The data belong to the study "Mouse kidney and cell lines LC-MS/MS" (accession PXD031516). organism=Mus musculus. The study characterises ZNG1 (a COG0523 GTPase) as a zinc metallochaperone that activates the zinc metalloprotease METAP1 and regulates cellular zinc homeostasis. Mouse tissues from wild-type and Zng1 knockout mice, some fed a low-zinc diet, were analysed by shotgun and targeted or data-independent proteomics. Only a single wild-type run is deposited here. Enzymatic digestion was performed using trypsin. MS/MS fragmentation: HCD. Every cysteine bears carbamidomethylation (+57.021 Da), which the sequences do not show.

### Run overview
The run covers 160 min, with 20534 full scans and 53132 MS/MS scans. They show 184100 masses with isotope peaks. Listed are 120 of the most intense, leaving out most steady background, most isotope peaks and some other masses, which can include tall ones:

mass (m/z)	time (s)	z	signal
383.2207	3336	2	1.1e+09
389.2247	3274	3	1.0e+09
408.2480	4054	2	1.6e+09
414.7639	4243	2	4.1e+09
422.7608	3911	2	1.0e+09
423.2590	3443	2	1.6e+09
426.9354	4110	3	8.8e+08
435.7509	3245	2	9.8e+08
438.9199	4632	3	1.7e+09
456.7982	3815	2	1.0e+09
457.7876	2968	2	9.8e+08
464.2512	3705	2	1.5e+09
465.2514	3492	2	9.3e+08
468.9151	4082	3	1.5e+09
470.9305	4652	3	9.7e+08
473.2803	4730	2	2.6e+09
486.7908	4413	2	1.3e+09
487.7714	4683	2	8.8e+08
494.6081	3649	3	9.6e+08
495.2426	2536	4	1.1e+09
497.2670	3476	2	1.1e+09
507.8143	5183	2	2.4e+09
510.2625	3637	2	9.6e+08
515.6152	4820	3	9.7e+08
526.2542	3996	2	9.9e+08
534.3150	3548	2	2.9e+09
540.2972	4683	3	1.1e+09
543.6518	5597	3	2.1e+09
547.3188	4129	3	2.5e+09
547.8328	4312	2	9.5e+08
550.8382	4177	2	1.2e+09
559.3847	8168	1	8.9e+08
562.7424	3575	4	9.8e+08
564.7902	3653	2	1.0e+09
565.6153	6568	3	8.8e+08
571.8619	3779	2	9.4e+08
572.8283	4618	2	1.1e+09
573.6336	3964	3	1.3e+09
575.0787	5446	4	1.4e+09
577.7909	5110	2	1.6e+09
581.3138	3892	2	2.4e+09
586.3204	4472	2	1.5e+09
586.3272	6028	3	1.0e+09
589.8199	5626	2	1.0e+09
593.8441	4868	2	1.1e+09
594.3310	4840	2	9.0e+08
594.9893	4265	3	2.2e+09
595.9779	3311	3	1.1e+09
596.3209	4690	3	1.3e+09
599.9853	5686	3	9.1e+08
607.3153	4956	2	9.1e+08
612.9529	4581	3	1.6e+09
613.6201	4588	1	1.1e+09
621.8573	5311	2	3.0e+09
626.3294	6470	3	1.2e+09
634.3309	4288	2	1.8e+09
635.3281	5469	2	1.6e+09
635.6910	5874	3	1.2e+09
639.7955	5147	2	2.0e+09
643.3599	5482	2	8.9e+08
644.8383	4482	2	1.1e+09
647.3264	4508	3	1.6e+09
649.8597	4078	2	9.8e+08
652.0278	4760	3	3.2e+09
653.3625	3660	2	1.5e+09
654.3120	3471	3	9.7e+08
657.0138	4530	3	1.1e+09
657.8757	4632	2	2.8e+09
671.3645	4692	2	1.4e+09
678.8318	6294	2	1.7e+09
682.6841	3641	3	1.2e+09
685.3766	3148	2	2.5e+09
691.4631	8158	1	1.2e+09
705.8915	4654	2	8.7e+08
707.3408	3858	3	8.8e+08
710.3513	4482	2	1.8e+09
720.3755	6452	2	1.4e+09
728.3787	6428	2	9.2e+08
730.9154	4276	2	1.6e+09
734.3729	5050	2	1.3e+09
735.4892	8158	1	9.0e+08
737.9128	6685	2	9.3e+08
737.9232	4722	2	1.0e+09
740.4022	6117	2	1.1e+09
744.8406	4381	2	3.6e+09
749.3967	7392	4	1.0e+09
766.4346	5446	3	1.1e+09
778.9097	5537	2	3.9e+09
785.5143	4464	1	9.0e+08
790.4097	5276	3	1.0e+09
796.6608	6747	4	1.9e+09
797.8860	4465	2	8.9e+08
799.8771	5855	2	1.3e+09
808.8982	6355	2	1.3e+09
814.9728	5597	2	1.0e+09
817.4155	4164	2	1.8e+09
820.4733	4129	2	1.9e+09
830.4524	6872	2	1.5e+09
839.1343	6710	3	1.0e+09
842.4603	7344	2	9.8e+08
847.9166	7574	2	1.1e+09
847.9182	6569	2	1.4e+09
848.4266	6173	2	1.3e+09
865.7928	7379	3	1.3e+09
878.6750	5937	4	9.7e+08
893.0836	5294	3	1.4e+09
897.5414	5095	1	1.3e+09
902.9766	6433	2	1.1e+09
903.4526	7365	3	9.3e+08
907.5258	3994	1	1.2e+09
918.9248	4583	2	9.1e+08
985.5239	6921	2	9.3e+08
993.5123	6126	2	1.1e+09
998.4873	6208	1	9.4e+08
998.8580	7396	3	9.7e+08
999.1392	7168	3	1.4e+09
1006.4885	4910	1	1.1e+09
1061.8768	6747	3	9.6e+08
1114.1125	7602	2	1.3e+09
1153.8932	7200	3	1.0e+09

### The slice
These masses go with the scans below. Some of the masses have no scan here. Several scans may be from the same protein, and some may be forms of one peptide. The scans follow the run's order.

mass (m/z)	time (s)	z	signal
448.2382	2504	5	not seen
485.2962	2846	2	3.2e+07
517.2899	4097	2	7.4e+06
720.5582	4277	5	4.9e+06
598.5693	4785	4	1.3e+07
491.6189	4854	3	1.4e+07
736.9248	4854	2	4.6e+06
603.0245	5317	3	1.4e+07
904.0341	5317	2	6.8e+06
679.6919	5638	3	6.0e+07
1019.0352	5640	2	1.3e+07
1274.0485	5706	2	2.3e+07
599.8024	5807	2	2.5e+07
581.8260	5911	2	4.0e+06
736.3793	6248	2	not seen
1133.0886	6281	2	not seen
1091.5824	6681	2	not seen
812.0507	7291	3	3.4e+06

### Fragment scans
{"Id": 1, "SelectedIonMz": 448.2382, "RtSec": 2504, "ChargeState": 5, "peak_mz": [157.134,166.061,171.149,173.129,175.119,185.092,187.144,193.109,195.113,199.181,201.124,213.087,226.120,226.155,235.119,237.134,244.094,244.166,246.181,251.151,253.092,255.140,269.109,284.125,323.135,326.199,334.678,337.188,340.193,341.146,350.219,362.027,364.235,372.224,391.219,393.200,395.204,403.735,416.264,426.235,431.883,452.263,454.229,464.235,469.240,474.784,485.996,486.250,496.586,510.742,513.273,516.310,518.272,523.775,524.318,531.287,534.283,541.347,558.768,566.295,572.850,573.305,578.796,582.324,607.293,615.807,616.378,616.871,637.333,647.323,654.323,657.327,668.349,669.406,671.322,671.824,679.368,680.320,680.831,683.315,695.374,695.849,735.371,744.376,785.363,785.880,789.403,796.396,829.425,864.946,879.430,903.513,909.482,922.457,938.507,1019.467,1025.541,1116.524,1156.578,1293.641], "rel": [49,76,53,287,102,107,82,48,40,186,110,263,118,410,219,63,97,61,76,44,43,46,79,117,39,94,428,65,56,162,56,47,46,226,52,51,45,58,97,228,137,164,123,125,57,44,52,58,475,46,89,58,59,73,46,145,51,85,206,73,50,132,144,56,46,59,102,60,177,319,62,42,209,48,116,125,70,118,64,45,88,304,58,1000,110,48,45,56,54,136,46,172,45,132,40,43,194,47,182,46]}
Shortlist: {"APKPDAGLPPHMSSRPPEPQK": "99%"}
Interpreted peaks: 372.224 [y(3) +PQK]; 695.374 [y(6) +PPE]; 938.507 [y(8) +SR]; 1025.541 [y(9) +S]; 513.273 [y(9)^2]; 1156.578 [y(10) +M]; 578.796 [y(10)^2]; 1293.641 [y(11) +H]; 647.323 [y(11)^2]; 431.883 [y(11)^3]; 695.849 [y(12)^2 +P]; 464.235 [y(12)^3]; 744.376 [y(13)^2 +P]; 496.586 [y(13)^3]; 534.283 [y(14)^3 +L]; 829.425 [y(15)^2 +G]; 864.946 [y(16)^2 +A]; 922.457 [y(17)^2 +D]; 255.140 [b(5)^2]; 637.333 [b(7) +AG]; 735.371 [y(13)-H2O^2]; 244.094 [internal DAG]; 284.125 [internal PDA]; 341.146 [internal PDAG]; 454.229 [internal PDAGL]; 566.295 [internal PKPDAG]

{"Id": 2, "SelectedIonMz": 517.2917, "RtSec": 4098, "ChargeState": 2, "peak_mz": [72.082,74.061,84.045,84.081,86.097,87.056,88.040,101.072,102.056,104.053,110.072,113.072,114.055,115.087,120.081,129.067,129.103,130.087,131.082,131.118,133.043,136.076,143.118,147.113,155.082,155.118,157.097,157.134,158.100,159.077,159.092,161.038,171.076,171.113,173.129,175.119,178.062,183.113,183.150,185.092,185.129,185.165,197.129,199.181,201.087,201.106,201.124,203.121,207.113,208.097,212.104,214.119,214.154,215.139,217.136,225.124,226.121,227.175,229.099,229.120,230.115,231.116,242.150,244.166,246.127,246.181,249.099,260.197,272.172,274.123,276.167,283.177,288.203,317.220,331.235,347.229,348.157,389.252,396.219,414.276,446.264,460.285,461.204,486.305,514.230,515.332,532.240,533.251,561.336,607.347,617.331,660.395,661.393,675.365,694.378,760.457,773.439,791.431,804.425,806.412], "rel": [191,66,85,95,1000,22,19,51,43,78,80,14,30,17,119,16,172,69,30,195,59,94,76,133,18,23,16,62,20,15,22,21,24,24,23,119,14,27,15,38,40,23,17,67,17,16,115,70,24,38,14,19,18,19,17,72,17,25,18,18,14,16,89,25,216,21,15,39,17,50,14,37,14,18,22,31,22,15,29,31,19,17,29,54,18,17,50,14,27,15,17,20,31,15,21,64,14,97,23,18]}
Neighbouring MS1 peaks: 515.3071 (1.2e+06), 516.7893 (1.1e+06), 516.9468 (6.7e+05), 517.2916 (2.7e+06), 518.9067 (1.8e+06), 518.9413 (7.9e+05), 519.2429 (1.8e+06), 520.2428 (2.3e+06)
Shortlist: {"LQPSFEALK as its M+1 isotope": "90%", "CIVNSISLK": "5%"}
Another sequence also explains some of the peaks.
Interpreted peaks under the best match: 147.113 [y(1) +K]; 260.197 [y(2) +L]; 331.235 [y(3) +A]; 607.347 [y(5) +FE]; 694.378 [y(6) +S]; 791.431 [y(7) +P]; 396.219 [y(7)^2]; 242.150 [b(2) +LQ]; 129.103 [y(1)-H2O]; 130.087 [y(1)-NH3]; 225.124 [b(2)-NH3]; 214.154 [a(2)]; 348.157 [internal FEA]; 461.204 [internal PSFE]; 532.240 [internal PSFEA]; 84.045 [imm. E-H2O]; 84.081 [imm. K-NH3]; 86.097 [imm. L/I]; 101.072 [imm. Q]; 102.056 [imm. E]; 120.081 [imm. F]

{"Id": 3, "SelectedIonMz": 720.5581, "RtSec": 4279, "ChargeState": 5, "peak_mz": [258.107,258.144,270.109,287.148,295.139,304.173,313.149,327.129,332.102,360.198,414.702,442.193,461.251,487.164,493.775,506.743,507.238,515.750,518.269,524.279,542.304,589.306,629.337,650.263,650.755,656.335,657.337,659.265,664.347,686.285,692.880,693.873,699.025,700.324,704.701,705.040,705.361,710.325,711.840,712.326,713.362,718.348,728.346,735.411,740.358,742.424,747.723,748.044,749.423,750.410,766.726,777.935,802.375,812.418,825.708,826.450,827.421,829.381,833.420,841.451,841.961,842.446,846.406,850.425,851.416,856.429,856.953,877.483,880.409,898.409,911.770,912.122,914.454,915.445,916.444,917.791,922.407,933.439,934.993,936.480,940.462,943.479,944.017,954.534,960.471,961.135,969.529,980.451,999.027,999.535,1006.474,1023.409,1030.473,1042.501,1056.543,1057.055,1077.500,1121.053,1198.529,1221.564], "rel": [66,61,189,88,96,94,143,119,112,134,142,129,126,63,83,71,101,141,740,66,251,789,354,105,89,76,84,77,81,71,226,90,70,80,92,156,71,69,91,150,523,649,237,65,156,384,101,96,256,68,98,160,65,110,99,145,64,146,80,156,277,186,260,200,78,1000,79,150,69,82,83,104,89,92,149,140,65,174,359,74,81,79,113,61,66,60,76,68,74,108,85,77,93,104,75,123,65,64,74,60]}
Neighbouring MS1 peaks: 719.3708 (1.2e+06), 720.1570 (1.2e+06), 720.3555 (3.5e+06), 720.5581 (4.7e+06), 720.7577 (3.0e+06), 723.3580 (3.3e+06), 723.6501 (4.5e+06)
Shortlist: unassigned

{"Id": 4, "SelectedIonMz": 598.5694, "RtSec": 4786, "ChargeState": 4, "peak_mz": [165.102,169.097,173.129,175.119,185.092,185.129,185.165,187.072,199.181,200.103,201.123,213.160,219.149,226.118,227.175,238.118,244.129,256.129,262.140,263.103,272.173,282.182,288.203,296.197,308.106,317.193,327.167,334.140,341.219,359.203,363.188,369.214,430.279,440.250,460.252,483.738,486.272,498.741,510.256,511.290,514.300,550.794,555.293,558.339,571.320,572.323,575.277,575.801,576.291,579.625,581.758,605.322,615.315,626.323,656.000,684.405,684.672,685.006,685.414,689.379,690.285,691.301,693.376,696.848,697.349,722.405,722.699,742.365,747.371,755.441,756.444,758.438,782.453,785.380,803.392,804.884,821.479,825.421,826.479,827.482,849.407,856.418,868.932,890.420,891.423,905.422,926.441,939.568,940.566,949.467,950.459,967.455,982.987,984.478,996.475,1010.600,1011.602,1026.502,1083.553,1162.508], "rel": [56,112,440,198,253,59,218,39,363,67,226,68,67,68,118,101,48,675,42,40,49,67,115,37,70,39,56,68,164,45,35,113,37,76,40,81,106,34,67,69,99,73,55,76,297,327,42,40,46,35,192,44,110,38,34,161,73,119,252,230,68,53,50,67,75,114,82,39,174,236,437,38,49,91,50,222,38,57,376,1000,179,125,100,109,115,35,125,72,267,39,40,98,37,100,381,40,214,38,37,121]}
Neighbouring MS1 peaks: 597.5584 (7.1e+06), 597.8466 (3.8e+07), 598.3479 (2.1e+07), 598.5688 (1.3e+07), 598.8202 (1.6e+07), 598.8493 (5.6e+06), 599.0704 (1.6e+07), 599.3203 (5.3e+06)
Shortlist: {"LILSLDKDTYEETGLQGRPSR": "99%"}
Interpreted peaks: 175.119 [y(1) +R]; 359.203 [y(3) +PS]; 572.323 [y(5) +GR]; 486.272 [y(9)^2]; 550.794 [y(10)^2 +E]; 615.315 [y(11)^2 +E]; 696.848 [y(12)^2 +Y]; 747.371 [y(13)^2 +T]; 804.884 [y(14)^2 +D]; 868.932 [y(15)^2 +K]; 579.625 [y(15)^3]; 926.441 [y(16)^2 +D]; 982.987 [y(17)^2 +L]; 1026.502 [y(18)^2 +S]; 684.672 [y(18)^3]; 227.175 [b(2) +LI]; 1083.553 [y(10)-NH3]; 199.181 [a(2)]; 685.006 [y(18)^3 iso1]; 697.349 [y(12)^2 iso1]

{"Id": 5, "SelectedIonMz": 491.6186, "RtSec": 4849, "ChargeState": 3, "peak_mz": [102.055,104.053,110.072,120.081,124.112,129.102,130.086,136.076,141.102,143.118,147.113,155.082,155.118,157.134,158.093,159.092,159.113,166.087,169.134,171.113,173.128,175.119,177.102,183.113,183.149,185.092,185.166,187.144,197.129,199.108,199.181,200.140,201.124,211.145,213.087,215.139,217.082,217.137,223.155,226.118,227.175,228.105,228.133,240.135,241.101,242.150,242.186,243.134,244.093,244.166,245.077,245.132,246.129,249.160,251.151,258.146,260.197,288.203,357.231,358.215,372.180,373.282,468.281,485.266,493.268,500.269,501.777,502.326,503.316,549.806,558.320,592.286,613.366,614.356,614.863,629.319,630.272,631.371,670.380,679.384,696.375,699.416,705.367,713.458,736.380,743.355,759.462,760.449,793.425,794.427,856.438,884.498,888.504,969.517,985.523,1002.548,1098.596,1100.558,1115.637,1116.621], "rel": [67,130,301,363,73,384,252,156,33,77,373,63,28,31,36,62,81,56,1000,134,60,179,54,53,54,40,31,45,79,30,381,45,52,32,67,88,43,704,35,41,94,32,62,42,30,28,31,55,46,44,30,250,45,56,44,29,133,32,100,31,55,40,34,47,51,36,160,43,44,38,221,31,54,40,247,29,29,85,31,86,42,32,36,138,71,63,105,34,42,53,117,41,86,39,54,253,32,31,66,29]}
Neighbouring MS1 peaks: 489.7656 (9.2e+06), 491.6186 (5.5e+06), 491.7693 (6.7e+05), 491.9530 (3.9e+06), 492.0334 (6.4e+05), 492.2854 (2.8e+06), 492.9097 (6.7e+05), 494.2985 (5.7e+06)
Shortlist: {"LMLINEKEELLK": "99%"}
Interpreted peaks: 147.113 [y(1) +K]; 260.197 [y(2) +L]; 373.282 [y(3) +L]; 187.144 [y(3)^2]; 502.326 [y(4) +E]; 631.371 [y(5) +E]; 759.462 [y(6) +K]; 888.504 [y(7) +E]; 1002.548 [y(8) +N]; 501.777 [y(8)^2]; 1115.637 [y(9) +I]; 558.320 [y(9)^2]; 614.863 [y(10)^2 +L]; 245.132 [b(2) +LM]; 358.215 [b(3) +L]; 1100.558 [b(9)]; 129.102 [y(1)-H2O]; 130.086 [y(1)-NH3]; 242.186 [y(2)-H2O]; 985.523 [y(8)-NH3]; 493.268 [y(8)-NH3^2]; 1098.596 [y(9)-NH3]; 549.806 [y(9)-NH3^2]; 696.375 [b(6)-H2O]; 217.137 [a(2)]; 372.180 [internal EEL]; 500.269 [internal KEEL]; 102.055 [imm. E]; 104.053 [imm. M]

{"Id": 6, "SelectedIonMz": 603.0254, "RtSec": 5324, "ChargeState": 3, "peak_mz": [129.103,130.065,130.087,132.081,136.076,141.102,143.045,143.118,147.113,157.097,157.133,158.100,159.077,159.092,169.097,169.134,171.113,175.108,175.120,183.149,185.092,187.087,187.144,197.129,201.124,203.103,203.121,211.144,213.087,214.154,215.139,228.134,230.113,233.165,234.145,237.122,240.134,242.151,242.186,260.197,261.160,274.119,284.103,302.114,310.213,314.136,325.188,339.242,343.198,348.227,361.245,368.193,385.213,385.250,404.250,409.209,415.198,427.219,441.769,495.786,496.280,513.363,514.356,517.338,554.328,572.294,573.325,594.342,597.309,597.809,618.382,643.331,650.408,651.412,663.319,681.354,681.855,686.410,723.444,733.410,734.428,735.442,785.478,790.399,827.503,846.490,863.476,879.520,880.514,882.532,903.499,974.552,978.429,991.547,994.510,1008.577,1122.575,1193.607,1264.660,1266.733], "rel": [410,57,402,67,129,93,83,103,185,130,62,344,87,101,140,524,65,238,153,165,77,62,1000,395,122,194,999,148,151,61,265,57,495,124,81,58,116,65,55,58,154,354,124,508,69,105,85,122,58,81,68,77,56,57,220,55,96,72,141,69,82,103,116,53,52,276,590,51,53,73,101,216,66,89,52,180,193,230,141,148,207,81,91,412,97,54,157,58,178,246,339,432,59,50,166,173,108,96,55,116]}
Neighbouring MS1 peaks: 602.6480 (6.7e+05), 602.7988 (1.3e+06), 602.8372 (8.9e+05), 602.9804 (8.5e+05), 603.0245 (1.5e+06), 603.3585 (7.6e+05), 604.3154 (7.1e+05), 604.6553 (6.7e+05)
Shortlist: {"TTPLKPSSLPVIPDTIK": "99%"}
Interpreted peaks: 147.113 [y(1) +K]; 260.197 [y(2) +I]; 361.245 [y(3) +T]; 573.325 [y(5) +PD]; 686.410 [y(6) +I]; 785.478 [y(7) +V]; 882.532 [y(8) +P]; 441.769 [y(8)^2]; 1266.733 [y(12)]; 203.103 [b(2) +TT]; 129.103 [y(1)-H2O]; 130.087 [y(1)-NH3]; 242.186 [y(2)-H2O]; 185.092 [b(2)-H2O]; 175.108 [a(2)]
Looks chimeric with: MVAGLDTIGLSK/2 at m/z 602.83, with 234.145 [y(2)]; 404.250 [y(4)]; 517.338 [y(5)]; 618.382 [y(6)]; 733.410 [y(7)]; 846.490 [y(8)]; 974.552 [y(10)]

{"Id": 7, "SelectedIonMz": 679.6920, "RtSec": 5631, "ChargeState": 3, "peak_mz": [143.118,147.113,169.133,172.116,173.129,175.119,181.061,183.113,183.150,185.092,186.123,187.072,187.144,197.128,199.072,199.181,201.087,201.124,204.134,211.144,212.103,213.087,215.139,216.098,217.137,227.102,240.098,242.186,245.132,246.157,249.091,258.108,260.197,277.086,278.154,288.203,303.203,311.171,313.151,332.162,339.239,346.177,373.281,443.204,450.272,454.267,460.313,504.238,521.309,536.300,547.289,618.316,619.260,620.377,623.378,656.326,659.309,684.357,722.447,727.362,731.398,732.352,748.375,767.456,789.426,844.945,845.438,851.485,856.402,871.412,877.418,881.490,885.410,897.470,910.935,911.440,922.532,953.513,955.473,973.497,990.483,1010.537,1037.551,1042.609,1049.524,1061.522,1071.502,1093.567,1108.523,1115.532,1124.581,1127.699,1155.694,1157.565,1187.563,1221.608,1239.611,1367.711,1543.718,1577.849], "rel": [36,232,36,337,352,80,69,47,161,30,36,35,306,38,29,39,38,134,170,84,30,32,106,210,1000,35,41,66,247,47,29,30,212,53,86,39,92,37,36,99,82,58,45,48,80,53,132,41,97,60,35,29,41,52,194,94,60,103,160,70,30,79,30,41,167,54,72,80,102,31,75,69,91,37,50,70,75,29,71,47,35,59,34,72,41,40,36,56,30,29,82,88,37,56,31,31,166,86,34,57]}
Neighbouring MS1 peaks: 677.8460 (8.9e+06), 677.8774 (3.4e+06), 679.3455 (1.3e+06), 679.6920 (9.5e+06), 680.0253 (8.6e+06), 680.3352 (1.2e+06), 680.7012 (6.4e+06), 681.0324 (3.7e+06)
Shortlist: {"MLSQPLKDSDAEVYSIIK": "99%"}
Interpreted peaks: 147.113 [y(1) +K]; 260.197 [y(2) +I]; 373.281 [y(3) +I]; 187.144 [y(3)^2]; 460.313 [y(4) +S]; 623.378 [y(5) +Y]; 722.447 [y(6) +V]; 851.485 [y(7) +E]; 922.532 [y(8) +A]; 1037.551 [y(9) +D]; 1124.581 [y(10) +S]; 1239.611 [y(11) +D]; 1367.711 [y(12) +K]; 684.357 [y(12)^2]; 1577.849 [y(14) +PL]; 789.426 [y(14)^2]; 953.513 [y(17)^2 +LSQ]; 245.132 [b(2) +ML]; 332.162 [b(3) +S]; 1115.532 [b(10)]; 242.186 [y(2)-H2O]; 1221.608 [y(11)-H2O]; 844.945 [y(15)-NH3^2]; 217.137 [a(2)]; 173.129 [internal LS-CO]; 183.113 [internal LS-H2O]; 183.150 [internal PL-CO]; 187.072 [internal DA]; 201.087 [internal AE]; 201.124 [internal LS]; 211.144 [internal PL]; 216.098 [internal SQ]; 313.151 [internal SQP]; 339.239 [internal PLK]; 454.267 [internal PLKD]; 656.326 [internal PLKDSD]

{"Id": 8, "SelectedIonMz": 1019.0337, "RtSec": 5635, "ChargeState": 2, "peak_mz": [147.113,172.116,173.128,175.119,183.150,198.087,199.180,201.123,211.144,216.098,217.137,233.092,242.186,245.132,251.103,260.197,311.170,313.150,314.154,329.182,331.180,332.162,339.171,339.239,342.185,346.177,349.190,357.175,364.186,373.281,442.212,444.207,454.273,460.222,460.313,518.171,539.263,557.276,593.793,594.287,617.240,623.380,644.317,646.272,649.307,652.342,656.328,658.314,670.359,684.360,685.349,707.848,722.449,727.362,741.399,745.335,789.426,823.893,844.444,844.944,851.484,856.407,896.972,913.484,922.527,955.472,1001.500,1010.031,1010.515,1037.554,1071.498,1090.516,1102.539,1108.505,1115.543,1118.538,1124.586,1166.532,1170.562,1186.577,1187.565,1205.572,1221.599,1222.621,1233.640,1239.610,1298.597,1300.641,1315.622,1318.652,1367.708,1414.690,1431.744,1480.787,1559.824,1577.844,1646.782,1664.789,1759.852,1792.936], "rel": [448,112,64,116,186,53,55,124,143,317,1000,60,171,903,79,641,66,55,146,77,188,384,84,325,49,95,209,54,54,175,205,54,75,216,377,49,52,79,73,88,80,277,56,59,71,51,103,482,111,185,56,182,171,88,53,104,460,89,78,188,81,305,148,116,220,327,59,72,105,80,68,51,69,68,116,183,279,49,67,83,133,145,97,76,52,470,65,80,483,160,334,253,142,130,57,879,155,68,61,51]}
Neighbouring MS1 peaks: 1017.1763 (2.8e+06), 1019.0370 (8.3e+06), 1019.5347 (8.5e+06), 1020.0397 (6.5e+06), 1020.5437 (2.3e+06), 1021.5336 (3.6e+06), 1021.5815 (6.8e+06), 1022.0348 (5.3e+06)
Same neutral mass as scan 7, at another charge and at about the same time. Recurring here: scan 7's y(8), y(9), y(10), y(11), y(12), y(12)^2, y(14) and y(14)^2.
Shortlist: {"MLSQPLKDSDAEVYSIIK": "99%"}
Interpreted peaks: 147.113 [y(1) +K]; 260.197 [y(2) +I]; 373.281 [y(3) +I]; 460.313 [y(4) +S]; 623.380 [y(5) +Y]; 722.449 [y(6) +V]; 851.484 [y(7) +E]; 922.527 [y(8) +A]; 1037.554 [y(9) +D]; 1124.586 [y(10) +S]; 1239.610 [y(11) +D]; 1367.708 [y(12) +K]; 684.360 [y(12)^2]; 1480.787 [y(13) +L]; 1577.844 [y(14) +P]; 789.426 [y(14)^2]; 1792.936 [y(16) +SQ]; 896.972 [y(16)^2]; 245.132 [b(2) +ML]; 332.162 [b(3) +S]; 460.222 [b(4) +Q]; 557.276 [b(5) +P]; 670.359 [b(6) +L]; 913.484 [b(8) +KD]; 1115.543 [b(10) +SD]; 1186.577 [b(11) +A]; 593.793 [b(11)^2]; 1315.622 [b(12) +E]; 658.314 [b(12)^2]; 1414.690 [b(13) +V]; 707.848 [b(13)^2]; 1664.789 [b(15) +YS]; 242.186 [y(2)-H2O]; 1221.599 [y(11)-H2O]; 1559.824 [y(14)-H2O]; 844.444 [y(15)-H2O^2]; 844.944 [y(15)-NH3^2]; 314.154 [b(3)-H2O]; 442.212 [b(4)-H2O]; 539.263 [b(5)-H2O]; 1298.597 [b(12)-NH3]; 649.307 [b(12)-H2O^2]; 1646.782 [b(15)-H2O]; 823.893 [b(15)-H2O^2]; 1759.852 [b(16)-H2O]; 217.137 [a(2)]; 1010.031 [precursor-H2O^2]; 1010.515 [precursor-NH3^2]; 173.128 [internal LS-CO]; 183.150 [internal PL-CO]; 198.087 [internal SQ-H2O]; 201.123 [internal LS]; 211.144 [internal PL]; 216.098 [internal SQ]; 233.092 [internal YS-H2O]; 251.103 [internal YS]; 311.170 [internal LSQ-H2O]; 313.150 [internal SQP]; 329.182 [internal LSQ]; 339.239 [internal PLK]; 346.177 [internal YSI-H2O]; 364.186 [internal YSI]; 656.328 [internal PLKDSD]

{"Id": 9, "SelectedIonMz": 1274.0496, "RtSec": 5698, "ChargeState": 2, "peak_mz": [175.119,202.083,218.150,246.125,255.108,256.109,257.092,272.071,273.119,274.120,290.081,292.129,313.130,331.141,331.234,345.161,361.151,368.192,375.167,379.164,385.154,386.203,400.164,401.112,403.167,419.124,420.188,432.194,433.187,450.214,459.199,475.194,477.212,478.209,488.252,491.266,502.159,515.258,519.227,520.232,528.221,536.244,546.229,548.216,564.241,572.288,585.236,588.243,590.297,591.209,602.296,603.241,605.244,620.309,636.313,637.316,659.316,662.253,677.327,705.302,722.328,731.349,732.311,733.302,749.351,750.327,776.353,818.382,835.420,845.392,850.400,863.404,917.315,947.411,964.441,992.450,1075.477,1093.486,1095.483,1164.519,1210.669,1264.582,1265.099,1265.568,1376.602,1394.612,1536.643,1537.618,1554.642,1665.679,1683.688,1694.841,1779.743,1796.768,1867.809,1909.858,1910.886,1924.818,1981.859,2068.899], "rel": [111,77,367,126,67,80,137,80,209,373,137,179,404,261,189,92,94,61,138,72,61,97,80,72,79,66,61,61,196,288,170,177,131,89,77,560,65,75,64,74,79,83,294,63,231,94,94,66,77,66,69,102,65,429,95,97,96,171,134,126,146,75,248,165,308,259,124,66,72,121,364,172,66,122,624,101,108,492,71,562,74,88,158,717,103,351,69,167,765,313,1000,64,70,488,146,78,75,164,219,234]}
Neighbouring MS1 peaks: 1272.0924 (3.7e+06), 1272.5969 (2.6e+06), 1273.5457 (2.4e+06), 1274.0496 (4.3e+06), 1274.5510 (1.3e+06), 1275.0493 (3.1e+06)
Shortlist: not identified

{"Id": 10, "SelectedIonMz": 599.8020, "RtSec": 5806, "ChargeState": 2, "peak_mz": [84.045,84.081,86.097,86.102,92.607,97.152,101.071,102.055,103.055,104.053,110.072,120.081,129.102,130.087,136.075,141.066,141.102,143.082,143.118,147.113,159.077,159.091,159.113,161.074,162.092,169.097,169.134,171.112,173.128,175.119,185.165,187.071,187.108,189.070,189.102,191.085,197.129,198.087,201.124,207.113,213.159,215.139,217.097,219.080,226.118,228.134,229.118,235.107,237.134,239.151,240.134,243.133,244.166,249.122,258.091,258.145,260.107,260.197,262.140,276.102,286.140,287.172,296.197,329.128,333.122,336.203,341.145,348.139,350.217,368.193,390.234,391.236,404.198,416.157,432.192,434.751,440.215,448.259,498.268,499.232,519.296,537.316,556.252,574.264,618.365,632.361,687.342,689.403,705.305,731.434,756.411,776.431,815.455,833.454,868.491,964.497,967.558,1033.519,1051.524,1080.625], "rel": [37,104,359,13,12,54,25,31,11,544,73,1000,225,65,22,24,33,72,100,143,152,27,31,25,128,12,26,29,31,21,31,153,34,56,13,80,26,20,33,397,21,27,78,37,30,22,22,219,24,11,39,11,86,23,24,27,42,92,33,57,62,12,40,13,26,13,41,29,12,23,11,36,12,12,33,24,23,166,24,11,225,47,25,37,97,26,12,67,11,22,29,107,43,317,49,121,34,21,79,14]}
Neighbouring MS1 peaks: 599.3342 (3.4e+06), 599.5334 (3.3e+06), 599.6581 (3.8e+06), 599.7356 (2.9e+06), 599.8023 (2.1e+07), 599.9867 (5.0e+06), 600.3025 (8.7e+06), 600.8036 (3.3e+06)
Shortlist: {"FSMGSAVAGMLK": "99%"}
Interpreted peaks: 147.113 [y(1) +K]; 260.197 [y(2) +L]; 391.236 [y(3) +M]; 448.259 [y(4) +G]; 519.296 [y(5) +A]; 618.365 [y(6) +V]; 689.403 [y(7) +A]; 776.431 [y(8) +S]; 833.454 [y(9) +G]; 964.497 [y(10) +M]; 1051.524 [y(11) +S]; 235.107 [b(2) +FS]; 129.102 [y(1)-H2O]; 130.087 [y(1)-NH3]; 1033.519 [y(11)-H2O]; 217.097 [b(2)-H2O]; 348.139 [b(3)-H2O]; 207.113 [a(2)]; 141.066 [internal SA-H2O]; 143.118 [internal AV-CO]; 159.077 [internal SA]; 161.074 [internal MG-CO]; 171.112 [internal AV]; 189.070 [internal MG]; 191.085 [internal SM-CO]; 219.080 [internal SM]; 228.134 [internal VAG]; 240.134 [internal SAV-H2O]; 258.091 [internal SMG-H2O]; 258.145 [internal SAV]; 260.107 [internal AGM]; 276.102 [internal SMG]; 84.081 [imm. K-NH3]; 86.097 [imm. L/I]; 104.053 [imm. M]; 120.081 [imm. F]

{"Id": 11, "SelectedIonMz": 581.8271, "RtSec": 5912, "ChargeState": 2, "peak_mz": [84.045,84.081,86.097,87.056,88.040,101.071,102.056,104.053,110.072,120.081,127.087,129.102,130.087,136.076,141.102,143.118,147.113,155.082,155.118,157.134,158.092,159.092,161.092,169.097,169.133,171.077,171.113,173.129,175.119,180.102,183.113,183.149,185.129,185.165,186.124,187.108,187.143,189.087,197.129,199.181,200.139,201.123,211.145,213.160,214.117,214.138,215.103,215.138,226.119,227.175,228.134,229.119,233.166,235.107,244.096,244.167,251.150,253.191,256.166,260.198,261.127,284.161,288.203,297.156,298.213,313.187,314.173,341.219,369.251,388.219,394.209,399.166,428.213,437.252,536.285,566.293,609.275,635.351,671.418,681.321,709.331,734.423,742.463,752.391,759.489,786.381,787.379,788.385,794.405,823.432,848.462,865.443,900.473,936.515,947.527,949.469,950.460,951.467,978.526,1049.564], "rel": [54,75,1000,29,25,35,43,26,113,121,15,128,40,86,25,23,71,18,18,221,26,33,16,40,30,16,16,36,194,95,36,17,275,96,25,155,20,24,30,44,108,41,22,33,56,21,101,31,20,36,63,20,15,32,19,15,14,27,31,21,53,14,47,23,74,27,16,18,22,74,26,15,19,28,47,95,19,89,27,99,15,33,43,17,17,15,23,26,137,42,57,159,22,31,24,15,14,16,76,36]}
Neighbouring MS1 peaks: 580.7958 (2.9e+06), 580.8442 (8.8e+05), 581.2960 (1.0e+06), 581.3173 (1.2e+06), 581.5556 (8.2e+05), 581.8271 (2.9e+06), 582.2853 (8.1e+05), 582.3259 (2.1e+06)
Shortlist: {"LALALDEYVR": "99%"}
Interpreted peaks: 175.119 [y(1) +R]; 437.252 [y(3) +YV]; 566.293 [y(4) +E]; 681.321 [y(5) +D]; 794.405 [y(6) +L]; 865.443 [y(7) +A]; 978.526 [y(8) +L]; 1049.564 [y(9) +A]; 185.129 [b(2) +LA]; 298.213 [b(3) +L]; 369.251 [b(4) +A]; 158.092 [y(1)-NH3]; 157.134 [a(2)]; 201.123 [internal LD-CO]; 229.119 [internal LD]; 256.166 [internal ALA]; 84.045 [imm. E-H2O]; 86.097 [imm. L/I]; 88.040 [imm. D]; 102.056 [imm. E]; 136.076 [imm. Y]

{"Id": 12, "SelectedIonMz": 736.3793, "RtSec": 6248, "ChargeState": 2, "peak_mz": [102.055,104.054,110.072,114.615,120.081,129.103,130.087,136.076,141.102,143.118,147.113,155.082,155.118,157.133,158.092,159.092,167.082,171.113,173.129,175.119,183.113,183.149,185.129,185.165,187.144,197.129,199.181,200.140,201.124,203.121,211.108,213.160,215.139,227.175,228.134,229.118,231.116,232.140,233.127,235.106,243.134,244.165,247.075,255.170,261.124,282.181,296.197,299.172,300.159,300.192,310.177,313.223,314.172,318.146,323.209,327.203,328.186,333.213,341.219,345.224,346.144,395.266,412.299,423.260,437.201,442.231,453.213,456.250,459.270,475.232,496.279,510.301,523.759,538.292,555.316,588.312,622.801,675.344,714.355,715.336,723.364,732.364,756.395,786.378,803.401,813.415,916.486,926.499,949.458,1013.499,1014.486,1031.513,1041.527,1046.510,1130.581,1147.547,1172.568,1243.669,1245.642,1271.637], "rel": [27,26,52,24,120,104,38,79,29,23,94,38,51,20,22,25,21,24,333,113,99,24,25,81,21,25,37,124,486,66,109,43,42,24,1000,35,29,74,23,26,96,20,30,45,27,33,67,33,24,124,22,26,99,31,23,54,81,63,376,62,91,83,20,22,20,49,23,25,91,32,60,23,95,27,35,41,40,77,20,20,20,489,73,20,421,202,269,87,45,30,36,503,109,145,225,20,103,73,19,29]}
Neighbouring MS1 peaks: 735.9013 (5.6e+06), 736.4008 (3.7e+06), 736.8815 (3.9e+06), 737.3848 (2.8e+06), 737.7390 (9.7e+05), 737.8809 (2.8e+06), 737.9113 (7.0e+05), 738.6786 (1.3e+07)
Shortlist: {"SLVMDIGPYYSVK": "99%"}
Interpreted peaks: 147.113 [y(1) +K]; 333.213 [y(3) +SV]; 496.279 [y(4) +Y]; 756.395 [y(6) +PY]; 926.499 [y(8) +IG]; 1041.527 [y(9) +D]; 1172.568 [y(10) +M]; 1271.637 [y(11) +V]; 201.124 [b(2) +SL]; 300.192 [b(3) +V]; 813.415 [b(8)]; 129.103 [y(1)-H2O]; 130.087 [y(1)-NH3]; 183.113 [b(2)-H2O]; 282.181 [b(3)-H2O]; 173.129 [a(2)]; 318.146 [internal GPY]; 346.144 [internal VMD]; 104.054 [imm. M]; 136.076 [imm. Y]
Looks chimeric with: LNLVDLAGSENIGR/2 at m/z 735.90, with 175.119 [y(1)]; 228.134 [b(2)]; 232.140 [y(2)]; 341.219 [b(3)]; 345.224 [y(3)]; 459.270 [y(4)]; 555.316 [b(5)]; 588.312 [y(5)]; 675.344 [y(6)]; 732.364 [y(7)]; 803.401 [y(8)]; 916.486 [y(9)]; 1031.513 [y(10)]; 1130.581 [y(11)]; 1243.669 [y(12)]

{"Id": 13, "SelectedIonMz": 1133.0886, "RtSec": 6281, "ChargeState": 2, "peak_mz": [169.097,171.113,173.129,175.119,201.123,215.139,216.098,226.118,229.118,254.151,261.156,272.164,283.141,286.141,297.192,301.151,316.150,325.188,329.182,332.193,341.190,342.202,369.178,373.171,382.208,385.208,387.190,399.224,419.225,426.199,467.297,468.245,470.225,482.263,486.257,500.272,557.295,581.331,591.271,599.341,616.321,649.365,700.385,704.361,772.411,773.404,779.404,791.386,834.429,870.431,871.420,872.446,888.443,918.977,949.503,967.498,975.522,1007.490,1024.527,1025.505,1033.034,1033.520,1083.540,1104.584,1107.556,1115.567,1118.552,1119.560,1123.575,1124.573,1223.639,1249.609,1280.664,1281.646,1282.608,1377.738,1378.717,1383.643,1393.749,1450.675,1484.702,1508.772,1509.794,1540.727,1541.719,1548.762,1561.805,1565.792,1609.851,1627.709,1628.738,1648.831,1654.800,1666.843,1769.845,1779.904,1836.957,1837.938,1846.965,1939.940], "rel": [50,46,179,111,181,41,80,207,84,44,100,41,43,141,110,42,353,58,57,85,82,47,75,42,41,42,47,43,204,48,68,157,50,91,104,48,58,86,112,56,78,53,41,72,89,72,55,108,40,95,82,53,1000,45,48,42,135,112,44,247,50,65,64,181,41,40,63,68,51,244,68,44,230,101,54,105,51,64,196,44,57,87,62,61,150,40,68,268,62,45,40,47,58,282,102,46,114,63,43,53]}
Shortlist: {"TVDLGLTGDLGVVHPSLGDSANK": "99%"}
Interpreted peaks: 261.156 [y(2) +NK]; 332.193 [y(3) +A]; 419.225 [y(4) +S]; 591.271 [y(6) +GD]; 704.361 [y(7) +L]; 791.386 [y(8) +S]; 888.443 [y(9) +P]; 1025.505 [y(10) +H]; 1124.573 [y(11) +V]; 1223.639 [y(12) +V]; 1280.664 [y(13) +G]; 1393.749 [y(14) +L]; 1508.772 [y(15) +D]; 1565.792 [y(16) +G]; 1666.843 [y(17) +T]; 1836.957 [y(19) +GL]; 918.977 [y(19)^2]; 975.522 [y(20)^2 +L]; 1033.034 [y(21)^2 +D]; 201.123 [b(2) +TV]; 316.150 [b(3) +D]; 486.257 [b(5) +LG]; 599.341 [b(6) +L]; 700.385 [b(7) +T]; 872.446 [b(9) +GD]; 1377.738 [b(14)]; 1846.965 [b(19)]; 967.498 [b(20)^2 +S]; 870.431 [y(9)-H2O]; 871.420 [y(9)-NH3]; 1007.490 [y(10)-H2O]; 1107.556 [y(11)-NH3]; 1548.762 [y(16)-NH3]; 1648.831 [y(17)-H2O]; 468.245 [b(5)-H2O]; 581.331 [b(6)-H2O]; 1024.527 [b(11)-H2O]; 772.411 [b(16)-H2O^2]; 173.129 [a(2)]; 171.113 [internal LG]; 215.139 [internal LT]; 229.118 [internal DL]; 286.141 [internal DLG]; 329.182 [internal GLTG]; 373.171 [internal SLGD]; 385.208 [internal VDLG]; 387.190 [internal LTGD]; 399.224 [internal DLGL]; 470.225 [internal PSLGD]

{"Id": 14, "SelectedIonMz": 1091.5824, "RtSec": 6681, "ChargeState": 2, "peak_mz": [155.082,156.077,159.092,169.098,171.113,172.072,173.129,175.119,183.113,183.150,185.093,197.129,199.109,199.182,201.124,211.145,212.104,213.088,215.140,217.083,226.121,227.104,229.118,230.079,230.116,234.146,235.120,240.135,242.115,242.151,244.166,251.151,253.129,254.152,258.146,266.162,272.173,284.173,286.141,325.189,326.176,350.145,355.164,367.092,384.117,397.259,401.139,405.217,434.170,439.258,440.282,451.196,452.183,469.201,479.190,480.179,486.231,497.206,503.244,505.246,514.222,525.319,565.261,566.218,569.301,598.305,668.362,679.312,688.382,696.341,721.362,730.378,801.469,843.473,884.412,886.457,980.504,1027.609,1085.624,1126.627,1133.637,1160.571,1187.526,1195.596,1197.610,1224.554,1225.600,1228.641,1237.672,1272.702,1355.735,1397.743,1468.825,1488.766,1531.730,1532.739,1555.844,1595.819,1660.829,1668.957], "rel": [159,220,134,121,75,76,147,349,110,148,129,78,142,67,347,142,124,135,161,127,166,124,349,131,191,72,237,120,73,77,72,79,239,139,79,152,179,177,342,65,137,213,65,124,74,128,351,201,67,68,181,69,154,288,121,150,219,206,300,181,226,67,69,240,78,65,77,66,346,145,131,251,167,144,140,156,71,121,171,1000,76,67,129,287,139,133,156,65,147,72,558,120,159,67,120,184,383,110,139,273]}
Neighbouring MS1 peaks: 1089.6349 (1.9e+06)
Shortlist: {"GNNDILSITQPDIIYQIHK": "99%"}
Interpreted peaks: 284.173 [y(2) +HK]; 397.259 [y(3) +I]; 525.319 [y(4) +Q]; 688.382 [y(5) +Y]; 801.469 [y(6) +I]; 1126.627 [y(9) +PDI]; 1355.735 [y(11) +TQ]; 1468.825 [y(12) +I]; 1555.844 [y(13) +S]; 1668.957 [y(14) +L]; 172.072 [b(2) +GN]; 401.139 [b(4) +ND]; 514.222 [b(5) +I]; 266.162 [y(2)-H2O]; 1237.672 [y(10)-NH3]; 384.117 [b(4)-NH3]; 497.206 [b(5)-NH3]; 696.341 [b(7)-H2O]; 486.231 [a(5)]; 326.176 [internal PDI]; 405.217 [internal IYQ]; 439.258 [internal PDII]; 730.378 [internal PDIIYQ]

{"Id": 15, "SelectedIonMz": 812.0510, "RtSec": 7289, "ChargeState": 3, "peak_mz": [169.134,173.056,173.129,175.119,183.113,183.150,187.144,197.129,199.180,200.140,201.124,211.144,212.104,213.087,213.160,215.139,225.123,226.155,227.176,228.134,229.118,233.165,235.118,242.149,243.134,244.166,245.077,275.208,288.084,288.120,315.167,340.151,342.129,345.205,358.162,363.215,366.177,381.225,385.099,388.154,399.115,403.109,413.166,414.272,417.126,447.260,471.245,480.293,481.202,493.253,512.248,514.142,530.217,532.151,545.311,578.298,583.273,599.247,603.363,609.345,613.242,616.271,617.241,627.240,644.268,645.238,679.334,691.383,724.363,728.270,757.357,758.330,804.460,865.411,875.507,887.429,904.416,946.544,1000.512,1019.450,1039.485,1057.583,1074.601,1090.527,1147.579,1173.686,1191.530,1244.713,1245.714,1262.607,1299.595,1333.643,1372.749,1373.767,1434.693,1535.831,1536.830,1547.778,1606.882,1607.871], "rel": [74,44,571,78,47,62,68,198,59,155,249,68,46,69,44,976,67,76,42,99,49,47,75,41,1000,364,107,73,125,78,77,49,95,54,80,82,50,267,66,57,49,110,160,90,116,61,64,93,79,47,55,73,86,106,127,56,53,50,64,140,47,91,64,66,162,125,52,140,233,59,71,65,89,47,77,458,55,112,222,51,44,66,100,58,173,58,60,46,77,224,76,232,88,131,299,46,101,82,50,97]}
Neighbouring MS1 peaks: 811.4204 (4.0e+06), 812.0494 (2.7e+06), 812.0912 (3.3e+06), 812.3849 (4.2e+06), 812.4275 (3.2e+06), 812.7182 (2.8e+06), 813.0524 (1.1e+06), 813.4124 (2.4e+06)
Shortlist: {"IEIDN(deam)GDELTADFLYDEVHPK": "80%", "IEIDNGDELTADFLYDEVHPK as its M+1 isotope": "10%"}
The 1 Da shift has two readings: isotope or deamidation.
Interpreted peaks under the best match: 244.166 [y(2) +PK]; 381.225 [y(3) +H]; 480.293 [y(4) +V]; 724.363 [y(6) +DE]; 887.429 [y(7) +Y]; 1000.512 [y(8) +L]; 1147.579 [y(9) +F]; 1262.607 [y(10) +D]; 1333.643 [y(11) +A]; 1434.693 [y(12) +T]; 1547.778 [y(13) +L]; 243.134 [b(2) +IE]; 471.245 [b(4) +ID]; 226.155 [y(2)-H2O]; 363.215 [y(3)-H2O]; 225.123 [b(2)-H2O]; 215.139 [a(2)]; 173.056 [internal N(deam)G]; 201.124 [internal ID-CO]; 229.118 [internal ID]; 235.118 [internal HP]; 245.077 [internal DE]; 288.084 [internal DN(deam)G]; 288.120 [internal TAD]; 340.151 [internal EID-H2O]; 358.162 [internal EID]; 366.177 [internal EVH]; 403.109 [internal DN(deam)GD]; 417.126 [internal N(deam)GDE]; 481.202 [internal DEVH]

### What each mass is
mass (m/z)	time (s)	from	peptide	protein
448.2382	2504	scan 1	APKPDAGLPPHMSSRPPEPQK	Tjp2
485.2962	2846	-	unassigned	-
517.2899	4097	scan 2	LQPSFEALK as its M+1 isotope	-
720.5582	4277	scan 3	unassigned	-
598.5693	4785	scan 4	LILSLDKDTYEETGLQGRPSR	Rpp40
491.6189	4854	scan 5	LMLINEKEELLK	Wwc2
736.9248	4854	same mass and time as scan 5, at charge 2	LMLINEKEELLK	Wwc2
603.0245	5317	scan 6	TTPLKPSSLPVIPDTIK	Huwe1
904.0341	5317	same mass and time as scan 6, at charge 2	TTPLKPSSLPVIPDTIK	Huwe1
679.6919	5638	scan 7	MLSQPLKDSDAEVYSIIK	Shmt1
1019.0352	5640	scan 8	MLSQPLKDSDAEVYSIIK	Shmt1
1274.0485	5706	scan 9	unassigned	-
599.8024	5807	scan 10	FSMGSAVAGMLK	Acad9
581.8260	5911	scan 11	LALALDEYVR	Wwc2
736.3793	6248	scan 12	SLVMDIGPYYSVK	Rpp40
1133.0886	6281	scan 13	TVDLGLTGDLGVVHPSLGDSANK	Acad9
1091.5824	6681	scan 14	GNNDILSITQPDIIYQIHK	Mtr
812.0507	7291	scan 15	IEIDN(deam)GDELTADFLYDEVHPK (uncertain)	Twf1

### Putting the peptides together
- Scans 4 and 12: 2 peptides of Ribonuclease P protein subunit p40 (Rpp40, Q8R1F9). These scans cover residues 58-70 and 115-135 of its 363 residues.
- Scans 5 and 11: 2 peptides of Protein WWC2 (Wwc2, Q6NXJ0). These scans cover residues 125-134 and 345-356 of its 1187 residues.
- Scans 10 and 13: 2 peptides of Complex I assembly factor ACAD9, mitochondrial (Acad9, Q8JZN5). These scans cover residues 309-320 and 482-504 of its 625 residues.